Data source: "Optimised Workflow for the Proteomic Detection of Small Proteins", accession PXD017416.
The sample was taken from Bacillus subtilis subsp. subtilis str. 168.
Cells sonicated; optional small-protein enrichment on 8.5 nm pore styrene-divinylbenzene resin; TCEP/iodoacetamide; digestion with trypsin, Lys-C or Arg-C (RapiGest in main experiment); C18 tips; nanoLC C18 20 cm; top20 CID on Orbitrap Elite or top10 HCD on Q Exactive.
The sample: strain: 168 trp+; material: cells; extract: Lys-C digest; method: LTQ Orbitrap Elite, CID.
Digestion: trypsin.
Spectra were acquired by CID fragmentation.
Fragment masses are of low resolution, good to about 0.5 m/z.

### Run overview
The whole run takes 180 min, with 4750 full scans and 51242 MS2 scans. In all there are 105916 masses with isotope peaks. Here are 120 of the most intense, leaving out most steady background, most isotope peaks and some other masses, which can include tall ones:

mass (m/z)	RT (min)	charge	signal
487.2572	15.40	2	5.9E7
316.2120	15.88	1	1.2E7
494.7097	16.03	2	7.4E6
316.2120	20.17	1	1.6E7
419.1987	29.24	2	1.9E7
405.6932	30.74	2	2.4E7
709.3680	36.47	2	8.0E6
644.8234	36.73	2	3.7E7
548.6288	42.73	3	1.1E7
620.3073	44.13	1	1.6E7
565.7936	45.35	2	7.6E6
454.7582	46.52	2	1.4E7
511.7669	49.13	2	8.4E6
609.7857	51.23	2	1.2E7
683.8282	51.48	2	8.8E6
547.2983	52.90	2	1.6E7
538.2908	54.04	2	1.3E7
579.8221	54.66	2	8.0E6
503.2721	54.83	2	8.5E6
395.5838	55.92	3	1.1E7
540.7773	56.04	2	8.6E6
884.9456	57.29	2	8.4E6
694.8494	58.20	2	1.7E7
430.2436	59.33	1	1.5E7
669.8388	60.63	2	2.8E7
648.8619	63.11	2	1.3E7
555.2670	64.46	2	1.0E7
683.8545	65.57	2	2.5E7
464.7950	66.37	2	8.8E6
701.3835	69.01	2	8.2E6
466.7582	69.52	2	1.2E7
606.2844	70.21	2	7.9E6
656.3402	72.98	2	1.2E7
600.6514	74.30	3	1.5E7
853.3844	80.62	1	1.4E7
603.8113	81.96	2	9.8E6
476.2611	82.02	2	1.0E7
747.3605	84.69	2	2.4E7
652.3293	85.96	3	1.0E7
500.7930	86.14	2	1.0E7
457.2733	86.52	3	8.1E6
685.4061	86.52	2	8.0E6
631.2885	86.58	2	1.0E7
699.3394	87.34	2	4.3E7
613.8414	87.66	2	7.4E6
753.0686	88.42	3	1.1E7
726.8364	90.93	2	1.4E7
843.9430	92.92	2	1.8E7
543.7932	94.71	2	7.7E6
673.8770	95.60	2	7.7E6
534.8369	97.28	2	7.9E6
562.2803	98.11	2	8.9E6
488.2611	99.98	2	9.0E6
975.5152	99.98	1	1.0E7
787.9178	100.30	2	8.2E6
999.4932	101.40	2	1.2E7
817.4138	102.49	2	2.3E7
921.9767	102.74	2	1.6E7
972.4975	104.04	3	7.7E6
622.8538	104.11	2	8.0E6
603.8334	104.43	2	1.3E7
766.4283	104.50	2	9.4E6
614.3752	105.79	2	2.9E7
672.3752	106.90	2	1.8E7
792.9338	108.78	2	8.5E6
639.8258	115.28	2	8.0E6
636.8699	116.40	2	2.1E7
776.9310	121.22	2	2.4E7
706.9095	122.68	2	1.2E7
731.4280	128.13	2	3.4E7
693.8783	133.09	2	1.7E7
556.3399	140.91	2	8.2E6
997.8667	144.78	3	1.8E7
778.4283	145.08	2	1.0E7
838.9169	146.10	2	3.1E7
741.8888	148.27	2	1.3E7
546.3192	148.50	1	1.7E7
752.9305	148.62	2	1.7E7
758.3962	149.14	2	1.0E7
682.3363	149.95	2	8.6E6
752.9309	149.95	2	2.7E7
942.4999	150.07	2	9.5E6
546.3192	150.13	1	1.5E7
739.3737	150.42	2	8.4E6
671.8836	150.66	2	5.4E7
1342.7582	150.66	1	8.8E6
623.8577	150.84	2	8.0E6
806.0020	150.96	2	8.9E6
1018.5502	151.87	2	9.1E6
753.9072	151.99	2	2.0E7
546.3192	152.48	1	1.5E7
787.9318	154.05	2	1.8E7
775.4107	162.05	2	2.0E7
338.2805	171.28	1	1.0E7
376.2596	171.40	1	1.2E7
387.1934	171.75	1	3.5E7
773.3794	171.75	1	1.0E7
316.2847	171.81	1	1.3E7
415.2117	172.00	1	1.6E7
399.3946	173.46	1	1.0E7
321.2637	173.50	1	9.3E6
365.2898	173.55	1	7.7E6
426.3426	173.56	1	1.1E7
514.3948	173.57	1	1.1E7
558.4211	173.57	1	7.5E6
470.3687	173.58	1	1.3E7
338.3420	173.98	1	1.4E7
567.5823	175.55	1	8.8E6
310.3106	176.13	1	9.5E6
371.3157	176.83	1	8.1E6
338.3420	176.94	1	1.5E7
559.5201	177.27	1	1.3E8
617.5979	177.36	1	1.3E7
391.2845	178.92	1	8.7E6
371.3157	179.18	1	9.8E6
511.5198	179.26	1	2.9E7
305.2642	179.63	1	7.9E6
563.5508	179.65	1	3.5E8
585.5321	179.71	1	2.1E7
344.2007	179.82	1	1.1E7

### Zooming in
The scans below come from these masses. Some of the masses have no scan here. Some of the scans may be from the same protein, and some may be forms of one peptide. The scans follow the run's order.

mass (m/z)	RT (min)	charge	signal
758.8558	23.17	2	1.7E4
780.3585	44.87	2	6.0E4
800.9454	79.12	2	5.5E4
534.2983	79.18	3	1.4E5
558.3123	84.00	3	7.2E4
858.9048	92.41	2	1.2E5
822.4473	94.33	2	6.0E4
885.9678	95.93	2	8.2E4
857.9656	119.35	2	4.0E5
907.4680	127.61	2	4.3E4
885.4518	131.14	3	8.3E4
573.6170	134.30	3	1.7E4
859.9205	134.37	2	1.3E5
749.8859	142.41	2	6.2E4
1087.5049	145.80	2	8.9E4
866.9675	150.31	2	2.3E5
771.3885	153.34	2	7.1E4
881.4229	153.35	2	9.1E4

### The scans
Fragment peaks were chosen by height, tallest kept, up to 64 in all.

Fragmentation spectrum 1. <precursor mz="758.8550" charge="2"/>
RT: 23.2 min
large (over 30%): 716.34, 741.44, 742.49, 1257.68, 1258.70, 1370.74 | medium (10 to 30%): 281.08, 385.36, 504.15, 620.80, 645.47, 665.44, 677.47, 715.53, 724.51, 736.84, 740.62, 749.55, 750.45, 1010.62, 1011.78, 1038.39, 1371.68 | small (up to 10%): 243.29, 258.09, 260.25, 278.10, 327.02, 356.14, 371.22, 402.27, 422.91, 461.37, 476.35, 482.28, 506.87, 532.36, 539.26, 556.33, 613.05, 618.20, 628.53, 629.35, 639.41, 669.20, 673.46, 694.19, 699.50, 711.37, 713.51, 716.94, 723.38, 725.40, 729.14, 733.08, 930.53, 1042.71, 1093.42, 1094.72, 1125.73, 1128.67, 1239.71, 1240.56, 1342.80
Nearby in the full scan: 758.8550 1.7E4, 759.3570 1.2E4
Interpretation: YNNDTNRYSEIK
Confidence: 99%
Protein: Uncharacterized protein YydD (yydD, Q45598)
Interpreted peaks:
y2-NH3	243.29
b2	278.10
y3-H2O	371.22
y4	476.35
b10^2	629.35
y5	639.41
y8	1010.62
y9	1125.73
b9	1128.67
b10-NH3	1240.56
b10	1257.68
b10+i	1258.70
a11	1342.80
b11	1370.74
b11+i	1371.68

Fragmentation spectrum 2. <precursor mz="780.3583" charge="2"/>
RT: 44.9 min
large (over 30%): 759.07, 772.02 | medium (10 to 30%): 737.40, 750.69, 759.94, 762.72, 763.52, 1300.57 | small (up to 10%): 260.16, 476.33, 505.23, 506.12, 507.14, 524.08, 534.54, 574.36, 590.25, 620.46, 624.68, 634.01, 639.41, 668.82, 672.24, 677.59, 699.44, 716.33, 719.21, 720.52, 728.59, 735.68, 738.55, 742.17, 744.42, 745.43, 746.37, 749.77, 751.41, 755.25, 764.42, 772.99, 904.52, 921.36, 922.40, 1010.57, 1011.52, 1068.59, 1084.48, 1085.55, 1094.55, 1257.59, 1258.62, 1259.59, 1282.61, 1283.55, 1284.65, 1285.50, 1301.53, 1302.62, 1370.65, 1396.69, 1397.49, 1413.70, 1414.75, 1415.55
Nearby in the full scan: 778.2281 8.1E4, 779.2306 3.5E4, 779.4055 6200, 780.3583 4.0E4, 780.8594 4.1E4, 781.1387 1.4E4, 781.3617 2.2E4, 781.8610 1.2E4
Compared with scan 1, the neutral mass is about 43.01 Da heavier. The peaks in common include scan 1's y4, y5 and y8. Moved by the same mass: scan 1's b10 to 1300.57, b11 to 1413.70.
Interpretation: [Carbamyl]-YNNDTNRYSEIK
Confidence: 90%
Protein: Uncharacterized protein YydD (yydD, Q45598)
Interpreted peaks:
y2	260.16
y4	476.33
y5	639.41
y11^2	677.59
a6	737.40
b7-NH3	904.52
b7	921.36
b7+i	922.40
y8	1010.57
y8+i	1011.52
b8	1084.48
b10-NH3	1283.55
b10-NH3+i	1284.65
b10	1300.57
b10+i	1301.53
b11-NH3	1396.69
b11-NH3+i	1397.49
b11	1413.70

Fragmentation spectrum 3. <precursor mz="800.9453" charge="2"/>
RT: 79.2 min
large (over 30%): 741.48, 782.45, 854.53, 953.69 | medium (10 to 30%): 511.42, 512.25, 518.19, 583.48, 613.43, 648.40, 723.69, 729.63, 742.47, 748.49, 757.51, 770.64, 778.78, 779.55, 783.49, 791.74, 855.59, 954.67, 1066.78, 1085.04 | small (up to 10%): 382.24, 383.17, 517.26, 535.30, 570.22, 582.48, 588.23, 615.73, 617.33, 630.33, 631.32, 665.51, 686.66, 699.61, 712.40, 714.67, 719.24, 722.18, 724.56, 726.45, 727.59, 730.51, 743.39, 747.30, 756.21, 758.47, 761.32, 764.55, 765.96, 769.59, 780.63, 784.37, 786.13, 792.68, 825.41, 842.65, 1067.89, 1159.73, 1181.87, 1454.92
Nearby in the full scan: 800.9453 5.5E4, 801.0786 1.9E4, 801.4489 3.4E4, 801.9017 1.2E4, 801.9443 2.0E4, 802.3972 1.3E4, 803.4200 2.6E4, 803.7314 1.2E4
Interpretation: TGFNDIVLPNRGGLK
Confidence: 99%
Protein: Uncharacterized protein YydD (yydD, Q45598)
Interpreted peaks:
b5-H2O	517.26
b5-NH3	518.19
b5	535.30
y11-H2O^2	582.48
b6-H2O	630.33
b6-NH3	631.32
b6	648.40
y13^2	722.18
y7	741.48
y7+i	742.47
b7	747.30
y8	854.53
y8+i	855.59
y9	953.69
y9+i	954.67
y10	1066.78
y10+i	1067.89
y11	1181.87
b14	1454.92

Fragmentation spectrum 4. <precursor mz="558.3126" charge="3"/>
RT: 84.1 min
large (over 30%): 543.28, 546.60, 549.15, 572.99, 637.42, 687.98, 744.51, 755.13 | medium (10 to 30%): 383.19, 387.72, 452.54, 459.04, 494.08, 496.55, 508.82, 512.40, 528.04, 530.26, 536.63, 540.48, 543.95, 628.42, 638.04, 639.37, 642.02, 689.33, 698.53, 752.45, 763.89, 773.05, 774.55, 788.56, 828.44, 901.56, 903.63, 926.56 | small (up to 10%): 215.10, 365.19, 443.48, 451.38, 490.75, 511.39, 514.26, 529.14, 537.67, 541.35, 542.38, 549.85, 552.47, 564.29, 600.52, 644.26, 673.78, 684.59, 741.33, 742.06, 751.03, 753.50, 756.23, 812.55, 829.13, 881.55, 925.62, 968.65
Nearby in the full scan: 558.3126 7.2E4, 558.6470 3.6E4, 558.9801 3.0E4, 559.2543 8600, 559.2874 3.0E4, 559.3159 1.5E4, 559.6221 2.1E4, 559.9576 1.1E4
Interpretation: QGLTEQLESSARILK
Confidence: 99%
Protein: Uncharacterized protein YydD (yydD, Q45598)
Interpreted peaks:
b4-NH3	383.19
y7^2	387.72
y8^2	452.54
y12^3	459.04
b9^2	494.08
y9^2	508.82
parent-H2O^3	552.47
y10^2 or b11^2	572.99
y5	600.52
y11^2	637.42
b6-H2O	639.37
b12-H2O^2	642.02
y12^2	687.98
b13-H2O^2	698.53
y13^2	744.51
b14-H2O^2	755.13
b14^2 or y14-H2O^2	763.89
y14^2	773.05
y7	774.55
y8	903.63

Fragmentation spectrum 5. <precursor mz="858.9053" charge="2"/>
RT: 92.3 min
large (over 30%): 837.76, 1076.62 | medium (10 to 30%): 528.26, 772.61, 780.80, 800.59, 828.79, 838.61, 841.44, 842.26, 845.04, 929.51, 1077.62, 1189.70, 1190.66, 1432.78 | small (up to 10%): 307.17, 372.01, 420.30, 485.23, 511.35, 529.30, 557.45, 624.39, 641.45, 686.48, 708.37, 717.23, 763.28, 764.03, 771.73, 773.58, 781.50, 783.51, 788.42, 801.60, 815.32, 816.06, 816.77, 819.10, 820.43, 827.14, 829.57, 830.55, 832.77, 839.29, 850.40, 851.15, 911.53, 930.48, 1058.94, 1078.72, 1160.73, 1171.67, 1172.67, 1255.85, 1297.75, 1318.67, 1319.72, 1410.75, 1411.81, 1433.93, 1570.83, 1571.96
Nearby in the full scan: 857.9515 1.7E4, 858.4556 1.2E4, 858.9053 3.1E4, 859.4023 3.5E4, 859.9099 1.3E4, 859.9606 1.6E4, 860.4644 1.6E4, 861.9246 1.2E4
Interpretation: [Carbamyl]-IQNEIFENEHIC[Carbamidomethyl]K
Confidence: 85%
Protein: Uncharacterized protein YydD (yydD, Q45598)
Interpreted peaks:
y2	307.17
y3	420.30
b4-NH3	511.35
b4	528.26
b4+i	529.30
y4	557.45
b5-NH3	624.39
b5	641.45
y5	686.48
y11^2	717.23
y12^2	780.80
y6-NH3	783.51
b6	788.42
y6	800.59
y6+i	801.60
y7-H2O	911.53
y7	929.51
y7+i	930.48
y8	1076.62
y8+i	1077.62
b9	1160.73
y9-H2O	1171.67
y9-NH3	1172.67
y9	1189.70
y9+i	1190.66
b10	1297.75
y10	1318.67
y10+i	1319.72
b11	1410.75
b11+i	1411.81
y11	1432.78
y11+i	1433.93
b12	1570.83
b12+i	1571.96

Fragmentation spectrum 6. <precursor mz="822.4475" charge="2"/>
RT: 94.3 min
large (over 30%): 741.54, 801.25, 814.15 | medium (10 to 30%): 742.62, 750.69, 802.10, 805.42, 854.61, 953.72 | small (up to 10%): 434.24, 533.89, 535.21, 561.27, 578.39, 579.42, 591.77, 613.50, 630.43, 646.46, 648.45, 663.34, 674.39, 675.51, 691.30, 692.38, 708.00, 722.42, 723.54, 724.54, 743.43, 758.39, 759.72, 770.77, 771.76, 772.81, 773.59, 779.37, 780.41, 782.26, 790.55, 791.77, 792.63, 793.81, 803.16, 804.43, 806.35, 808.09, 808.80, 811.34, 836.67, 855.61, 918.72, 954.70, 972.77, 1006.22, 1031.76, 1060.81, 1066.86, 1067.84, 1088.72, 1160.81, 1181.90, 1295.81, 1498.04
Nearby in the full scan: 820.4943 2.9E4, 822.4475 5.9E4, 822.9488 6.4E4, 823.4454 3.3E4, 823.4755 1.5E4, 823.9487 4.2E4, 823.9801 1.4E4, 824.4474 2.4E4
Compared with scan 3, this peptide measures about 43.00 Da heavier. The peaks in common include that scan's y7, y8, y9, y10 and y11. Moved by the same mass: scan 3's b5 to 578.39, b6 to 691.30, b7 to 790.55, b14 to 1498.04.
Interpretation: [Carbamyl]-TGFNDIVLPNRGGLK
Confidence: 60%
Protein: Uncharacterized protein YydD (yydD, Q45598), if the peptide is right
Interpreted peaks:
b5-NH3	561.27
b5	578.39
b5+i	579.42
a6	663.34
b6-NH3	674.39
b6	691.30
b6+i	692.38
y7-H2O	723.54
y7-NH3	724.54
y7	741.54
y7+i	742.62
y14^2	750.69
b7-NH3	773.59
b7	790.55
y8-H2O	836.67
y8	854.61
y8+i	855.61
y9	953.72
y9+i	954.70
y10	1066.86
y10+i	1067.84
y11	1181.90
b14	1498.04

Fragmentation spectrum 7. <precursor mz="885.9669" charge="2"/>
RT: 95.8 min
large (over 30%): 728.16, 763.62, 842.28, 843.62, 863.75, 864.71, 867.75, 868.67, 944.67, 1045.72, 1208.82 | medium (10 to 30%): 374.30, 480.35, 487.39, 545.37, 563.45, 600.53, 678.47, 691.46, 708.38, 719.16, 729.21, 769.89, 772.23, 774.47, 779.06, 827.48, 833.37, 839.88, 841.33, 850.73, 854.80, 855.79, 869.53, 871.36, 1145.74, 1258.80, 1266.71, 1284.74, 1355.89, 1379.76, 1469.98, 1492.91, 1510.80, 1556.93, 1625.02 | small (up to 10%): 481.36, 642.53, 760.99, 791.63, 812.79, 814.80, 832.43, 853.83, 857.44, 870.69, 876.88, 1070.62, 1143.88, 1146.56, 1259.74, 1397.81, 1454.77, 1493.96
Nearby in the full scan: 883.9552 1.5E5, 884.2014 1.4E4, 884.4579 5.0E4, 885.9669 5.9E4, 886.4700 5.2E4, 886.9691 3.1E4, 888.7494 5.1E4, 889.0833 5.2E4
Interpretation: TISNFYTTNEILLNK
Confidence: 99%
Protein: Uncharacterized protein YydD (yydD, Q45598)
Interpreted peaks:
y3	374.30
y4	487.39
b5-H2O	545.37
b5	563.45
y5	600.53
y11^2	678.47
b6-H2O	708.38
y13^2	779.06
b7	827.48
y7	843.62
y8	944.67
y9	1045.72
y10	1208.82
b11-H2O	1266.71
b11	1284.74
y11	1355.89
b12-H2O	1379.76
b12	1397.81
y12	1469.98
b13-H2O	1492.91
b13-H2O+i	1493.96
b13	1510.80
y13	1556.93
b14	1625.02

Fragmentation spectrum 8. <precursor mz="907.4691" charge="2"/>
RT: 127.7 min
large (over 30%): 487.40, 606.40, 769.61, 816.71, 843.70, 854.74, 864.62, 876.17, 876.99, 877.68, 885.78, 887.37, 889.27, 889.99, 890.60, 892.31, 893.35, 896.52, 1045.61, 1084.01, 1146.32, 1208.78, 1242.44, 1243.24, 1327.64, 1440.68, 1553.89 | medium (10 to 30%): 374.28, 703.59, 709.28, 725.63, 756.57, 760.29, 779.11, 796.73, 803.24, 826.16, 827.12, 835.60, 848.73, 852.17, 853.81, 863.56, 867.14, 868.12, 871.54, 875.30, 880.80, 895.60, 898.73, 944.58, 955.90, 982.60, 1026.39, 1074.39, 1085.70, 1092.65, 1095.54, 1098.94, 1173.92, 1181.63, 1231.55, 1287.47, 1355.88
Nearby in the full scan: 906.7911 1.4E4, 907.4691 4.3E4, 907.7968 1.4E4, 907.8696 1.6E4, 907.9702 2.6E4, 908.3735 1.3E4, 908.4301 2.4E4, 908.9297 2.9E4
Compared with scan 7, this peptide measures about 43.00 Da heavier. Shared peaks include that scan's y3, y4, y7, y8, y9, y10, y11 and y13^2. Moved by the same mass: scan 7's b5 to 606.40, b11 to 1327.64, b12 to 1440.68, b13 to 1553.89.
Interpretation: [Carbamyl]-TISNFYTTNEILLNK
Confidence: 90%
Protein: Uncharacterized protein YydD (yydD, Q45598)
Interpreted peaks:
y3	374.28
y4	487.40
b5	606.40
b6	769.61
y13^2	779.11
y14^2	835.60
y7	843.70
parent-H2O^2	898.73
y8	944.58
y9	1045.61
b9	1085.70
y10	1208.78
b11	1327.64
y11	1355.88
b12	1440.68
b13	1553.89

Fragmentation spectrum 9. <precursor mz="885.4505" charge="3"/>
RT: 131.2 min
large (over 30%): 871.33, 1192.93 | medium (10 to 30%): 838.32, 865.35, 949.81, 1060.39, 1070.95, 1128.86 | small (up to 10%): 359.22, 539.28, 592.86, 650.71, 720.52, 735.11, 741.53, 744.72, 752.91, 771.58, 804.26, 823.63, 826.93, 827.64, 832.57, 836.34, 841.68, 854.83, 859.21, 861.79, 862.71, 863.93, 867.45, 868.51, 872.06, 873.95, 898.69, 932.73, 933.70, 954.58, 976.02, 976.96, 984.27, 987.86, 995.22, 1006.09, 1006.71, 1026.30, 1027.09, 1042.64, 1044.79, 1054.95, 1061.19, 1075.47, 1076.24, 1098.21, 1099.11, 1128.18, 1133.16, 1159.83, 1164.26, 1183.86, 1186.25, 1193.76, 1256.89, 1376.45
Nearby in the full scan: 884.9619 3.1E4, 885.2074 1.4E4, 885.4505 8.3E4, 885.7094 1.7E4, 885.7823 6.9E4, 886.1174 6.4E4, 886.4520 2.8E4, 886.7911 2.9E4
Interpretation: [Carbamyl]-VKEDELINEIEDYNRVIYQTK
Confidence: 70%
Alternative assignments: VK[Carbamyl]EDELINEIEDYNRVIYQTK 15%
Protein: Uncharacterized protein YydD (yydD, Q45598)
Interpreted peaks, taking the likeliest candidate:
y9^2	592.86
y12^2	771.58
y20^3	838.32
b14-H2O^2	865.35
y15^2	949.81
y16^2	1006.09
y17^2	1070.95
y18^2	1128.18
y19^2	1192.93
y20^2	1256.89

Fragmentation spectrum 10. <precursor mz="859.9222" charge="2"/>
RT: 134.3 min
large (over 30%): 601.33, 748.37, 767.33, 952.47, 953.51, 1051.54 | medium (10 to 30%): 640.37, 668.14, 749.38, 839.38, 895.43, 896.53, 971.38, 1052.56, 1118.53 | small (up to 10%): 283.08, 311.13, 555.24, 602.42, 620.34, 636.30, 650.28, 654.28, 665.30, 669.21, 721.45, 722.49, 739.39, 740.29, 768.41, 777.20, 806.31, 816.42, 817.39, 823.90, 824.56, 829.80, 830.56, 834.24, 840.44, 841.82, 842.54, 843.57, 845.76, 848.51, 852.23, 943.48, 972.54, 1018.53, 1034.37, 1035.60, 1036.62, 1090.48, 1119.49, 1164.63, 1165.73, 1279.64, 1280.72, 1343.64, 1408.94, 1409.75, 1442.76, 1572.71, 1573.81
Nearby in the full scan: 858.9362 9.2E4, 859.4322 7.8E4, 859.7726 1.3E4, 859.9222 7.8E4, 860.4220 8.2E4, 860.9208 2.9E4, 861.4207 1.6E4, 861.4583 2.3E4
Interpretation: FYEDIVGFFPEEVK
Confidence: 99%
Protein: Uncharacterized protein YydD (yydD, Q45598)
Interpreted peaks:
a2	283.08
b2	311.13
b4	555.24
y5	601.33
y5+i	602.42
y11^2 or a5	640.37
b5-H2O	650.28
b5	668.14
b5+i	669.21
a6	739.39
y6	748.37
b6	767.33
b6+i	768.41
b7-H2O	806.31
y7	895.43
y7+i	896.53
a8	943.48
y8	952.47
y8+i	953.51
b8	971.38
b8+i	972.54
y9	1051.54
y9+i	1052.56
a9	1090.48
b9	1118.53
b9+i	1119.49
y10	1164.63
y10+i	1165.73
y11	1279.64
y11+i	1280.72
b13	1572.71
b13+i	1573.81

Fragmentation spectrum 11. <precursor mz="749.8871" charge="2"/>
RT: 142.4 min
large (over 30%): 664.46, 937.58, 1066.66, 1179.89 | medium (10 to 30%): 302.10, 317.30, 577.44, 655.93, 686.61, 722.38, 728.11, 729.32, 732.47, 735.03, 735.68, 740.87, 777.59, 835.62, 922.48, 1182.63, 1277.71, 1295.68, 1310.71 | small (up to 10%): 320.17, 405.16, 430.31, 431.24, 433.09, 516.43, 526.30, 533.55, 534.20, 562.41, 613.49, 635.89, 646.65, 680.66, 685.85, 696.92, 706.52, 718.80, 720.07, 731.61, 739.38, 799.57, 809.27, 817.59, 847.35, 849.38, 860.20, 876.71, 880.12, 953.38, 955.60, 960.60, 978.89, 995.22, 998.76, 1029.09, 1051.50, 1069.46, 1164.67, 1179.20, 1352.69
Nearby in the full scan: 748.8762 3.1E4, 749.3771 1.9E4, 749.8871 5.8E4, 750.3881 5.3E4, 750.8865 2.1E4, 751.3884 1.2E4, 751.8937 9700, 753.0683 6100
Interpretation: STMIEC[Carbamidomethyl]ISFLLGK
Confidence: 99%
Protein: Uncharacterized protein YydD (yydD, Q45598)
Interpreted peaks:
b3-H2O	302.10
y3	317.30
b3	320.17
y4	430.31
b5	562.41
y5	577.44
y11^2	655.93
y6	664.46
y12^2	706.52
b6	722.38
parent-H2O^2	740.87
y7	777.59
b8	922.48
y8	937.58
b9-H2O	1051.50
y9	1066.66
b9	1069.46
b10-H2O	1164.67
y10	1179.89
b10	1182.63
b11-H2O	1277.71
b11	1295.68
y11	1310.71
b12	1352.69

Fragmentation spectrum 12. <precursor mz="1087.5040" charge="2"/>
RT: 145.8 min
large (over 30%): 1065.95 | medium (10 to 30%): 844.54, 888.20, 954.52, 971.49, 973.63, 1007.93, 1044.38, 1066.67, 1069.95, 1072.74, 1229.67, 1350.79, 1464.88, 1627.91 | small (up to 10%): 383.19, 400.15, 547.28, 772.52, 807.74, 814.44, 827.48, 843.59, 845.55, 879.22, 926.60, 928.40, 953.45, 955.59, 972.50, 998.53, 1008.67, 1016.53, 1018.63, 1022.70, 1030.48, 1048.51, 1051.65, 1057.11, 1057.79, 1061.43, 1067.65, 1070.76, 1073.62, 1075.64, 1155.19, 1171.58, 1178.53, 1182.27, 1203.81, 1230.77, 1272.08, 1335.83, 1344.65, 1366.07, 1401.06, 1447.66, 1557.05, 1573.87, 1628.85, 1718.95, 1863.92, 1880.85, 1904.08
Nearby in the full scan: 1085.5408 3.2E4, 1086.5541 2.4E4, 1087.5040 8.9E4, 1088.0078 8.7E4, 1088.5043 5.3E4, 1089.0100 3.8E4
Interpretation: [Carbamyl]-VQEFYNFMVESRGSYFK
Confidence: 85%
Protein: Uncharacterized protein YydD (yydD, Q45598)
Interpreted peaks:
b3-NH3	383.19
b4	547.28
y13^2	814.44
y7-NH3	827.48
y7	844.54
y7+i	845.55
y14^2	888.20
b7-H2O	953.45
b7-NH3	954.52
b7	971.49
b7+i	972.50
y8	973.63
y16^2	1016.53
y9	1072.74
y9+i	1073.62
y10	1203.81
y11	1350.79
y12	1464.88
b12	1573.87
y13	1627.91
y13+i	1628.85
b15-NH3	1863.92
b15	1880.85
y15	1904.08

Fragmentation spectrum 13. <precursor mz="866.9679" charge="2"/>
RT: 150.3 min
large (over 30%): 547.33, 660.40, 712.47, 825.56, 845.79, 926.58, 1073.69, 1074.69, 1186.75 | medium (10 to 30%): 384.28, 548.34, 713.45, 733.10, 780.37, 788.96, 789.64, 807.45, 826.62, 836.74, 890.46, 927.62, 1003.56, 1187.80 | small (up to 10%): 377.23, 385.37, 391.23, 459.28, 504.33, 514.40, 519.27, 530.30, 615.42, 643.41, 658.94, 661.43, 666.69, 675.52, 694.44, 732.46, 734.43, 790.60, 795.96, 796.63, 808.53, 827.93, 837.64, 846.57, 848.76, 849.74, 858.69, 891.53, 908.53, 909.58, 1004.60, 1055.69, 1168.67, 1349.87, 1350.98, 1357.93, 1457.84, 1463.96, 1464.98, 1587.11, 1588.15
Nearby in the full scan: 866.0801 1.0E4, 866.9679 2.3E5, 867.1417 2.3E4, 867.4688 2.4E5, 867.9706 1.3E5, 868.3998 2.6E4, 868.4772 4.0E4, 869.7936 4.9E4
Interpretation: [Carbamyl]-LLNYLFTLPTHTEK
Confidence: 85%
Protein: Uncharacterized protein YydD (yydD, Q45598)
Interpreted peaks:
y3	377.23
b3	384.28
b3+i	385.37
y4	514.40
b4-NH3	530.30
b4	547.33
b4+i	548.34
y5	615.42
b5-NH3	643.41
b5	660.40
b5+i	661.43
y11^2	675.52
y6-H2O	694.44
y6	712.47
y6+i	713.45
y12^2	732.46
y13^2	788.96
b6	807.45
y7	825.56
y7+i	826.62
b7-H2O	890.46
y8	926.58
y8+i	927.62
b8-H2O	1003.56
y9-H2O	1055.69
y9	1073.69
y9+i	1074.69
y10-H2O	1168.67
y10	1186.75
y10+i	1187.80
y11	1349.87
y11+i	1350.98
b12	1457.84
y12	1463.96

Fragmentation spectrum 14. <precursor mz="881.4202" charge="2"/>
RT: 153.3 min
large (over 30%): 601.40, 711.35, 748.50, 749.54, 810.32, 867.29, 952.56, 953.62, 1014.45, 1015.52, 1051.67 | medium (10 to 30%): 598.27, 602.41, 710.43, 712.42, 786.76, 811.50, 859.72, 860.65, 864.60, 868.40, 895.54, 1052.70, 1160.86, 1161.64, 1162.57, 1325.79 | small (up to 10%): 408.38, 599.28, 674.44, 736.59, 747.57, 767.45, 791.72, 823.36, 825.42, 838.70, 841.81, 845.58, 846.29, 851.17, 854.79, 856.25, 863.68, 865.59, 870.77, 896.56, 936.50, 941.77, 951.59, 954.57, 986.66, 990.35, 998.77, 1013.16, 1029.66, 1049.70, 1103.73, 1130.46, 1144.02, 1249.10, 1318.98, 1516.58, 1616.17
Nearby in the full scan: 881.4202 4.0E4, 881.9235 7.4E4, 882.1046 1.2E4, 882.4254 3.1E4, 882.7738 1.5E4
Compared with scan 10, this peptide measures about 43.00 Da heavier. Recurring here: that scan's y5, y6, y7, y8 and y9. Shifted by that mass: that scan's b4 to 598.27, b5 to 711.35, b6 to 810.32, b8 to 1014.45, b9 to 1161.64.
Interpretation: [Carbamyl]-FYEDIVGFFPEEVK
Confidence: 90%
Protein: Uncharacterized protein YydD (yydD, Q45598)
Interpreted peaks:
b4	598.27
b4+i	599.28
y5	601.40
y5+i	602.41
b5	711.35
b5+i	712.42
y6	748.50
y6+i	749.54
y13^2	786.76
b6	810.32
b6+i	811.50
y7	895.54
y7+i	896.56
y8	952.56
y8+i	953.62
b8	1014.45
b8+i	1015.52
y9	1051.67
y9+i	1052.70
b9	1161.64
b9+i	1162.57

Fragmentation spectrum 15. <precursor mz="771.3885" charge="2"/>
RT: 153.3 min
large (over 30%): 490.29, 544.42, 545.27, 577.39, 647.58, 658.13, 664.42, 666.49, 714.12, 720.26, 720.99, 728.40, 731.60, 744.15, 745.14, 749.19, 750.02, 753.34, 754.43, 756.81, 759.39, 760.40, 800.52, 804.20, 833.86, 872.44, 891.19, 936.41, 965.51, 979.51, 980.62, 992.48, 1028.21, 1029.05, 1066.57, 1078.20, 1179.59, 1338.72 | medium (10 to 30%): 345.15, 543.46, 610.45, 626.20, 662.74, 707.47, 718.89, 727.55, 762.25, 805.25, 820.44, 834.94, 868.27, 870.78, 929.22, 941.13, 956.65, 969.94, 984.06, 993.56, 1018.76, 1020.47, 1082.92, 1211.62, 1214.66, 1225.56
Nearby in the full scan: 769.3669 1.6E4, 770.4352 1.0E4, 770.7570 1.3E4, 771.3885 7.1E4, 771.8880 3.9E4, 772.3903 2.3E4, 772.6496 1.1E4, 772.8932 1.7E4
Interpretation: no peptide assigned

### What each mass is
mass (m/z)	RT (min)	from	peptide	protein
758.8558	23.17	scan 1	YNNDTNRYSEIK	yydD
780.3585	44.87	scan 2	[Carbamyl]-YNNDTNRYSEIK	yydD
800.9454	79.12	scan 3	TGFNDIVLPNRGGLK	yydD
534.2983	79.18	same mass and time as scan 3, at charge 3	TGFNDIVLPNRGGLK	yydD
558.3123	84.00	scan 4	QGLTEQLESSARILK	yydD
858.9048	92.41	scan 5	[Carbamyl]-IQNEIFENEHIC[Carbamidomethyl]K	yydD
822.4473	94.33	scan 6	[Carbamyl]-TGFNDIVLPNRGGLK (uncertain)	yydD, if the peptide is right
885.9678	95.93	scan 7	TISNFYTTNEILLNK	yydD
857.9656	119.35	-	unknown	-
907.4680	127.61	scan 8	[Carbamyl]-TISNFYTTNEILLNK	yydD
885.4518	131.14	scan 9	[Carbamyl]-VKEDELINEIEDYNRVIYQTK (site uncertain)	yydD
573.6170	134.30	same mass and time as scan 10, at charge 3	FYEDIVGFFPEEVK	yydD
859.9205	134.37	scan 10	FYEDIVGFFPEEVK	yydD
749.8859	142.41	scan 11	STMIEC[Carbamidomethyl]ISFLLGK	yydD
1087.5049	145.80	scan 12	[Carbamyl]-VQEFYNFMVESRGSYFK	yydD
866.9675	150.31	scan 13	[Carbamyl]-LLNYLFTLPTHTEK	yydD
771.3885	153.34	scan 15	unknown	-
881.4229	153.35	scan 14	[Carbamyl]-FYEDIVGFFPEEVK	yydD

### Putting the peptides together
- Scans 1, 2, 3, 4, 5, 7, 8, 9, 10, 11, 12, 13 and 14: 10 peptides of Uncharacterized protein YydD (yydD, Q45598). These scans cover residues 48-75, 156-170, 174-187, 218-238, 243-254, 260-272, 297-310, 316-332 and 350-364 of its 586 residues. Scan 6 may belong here too.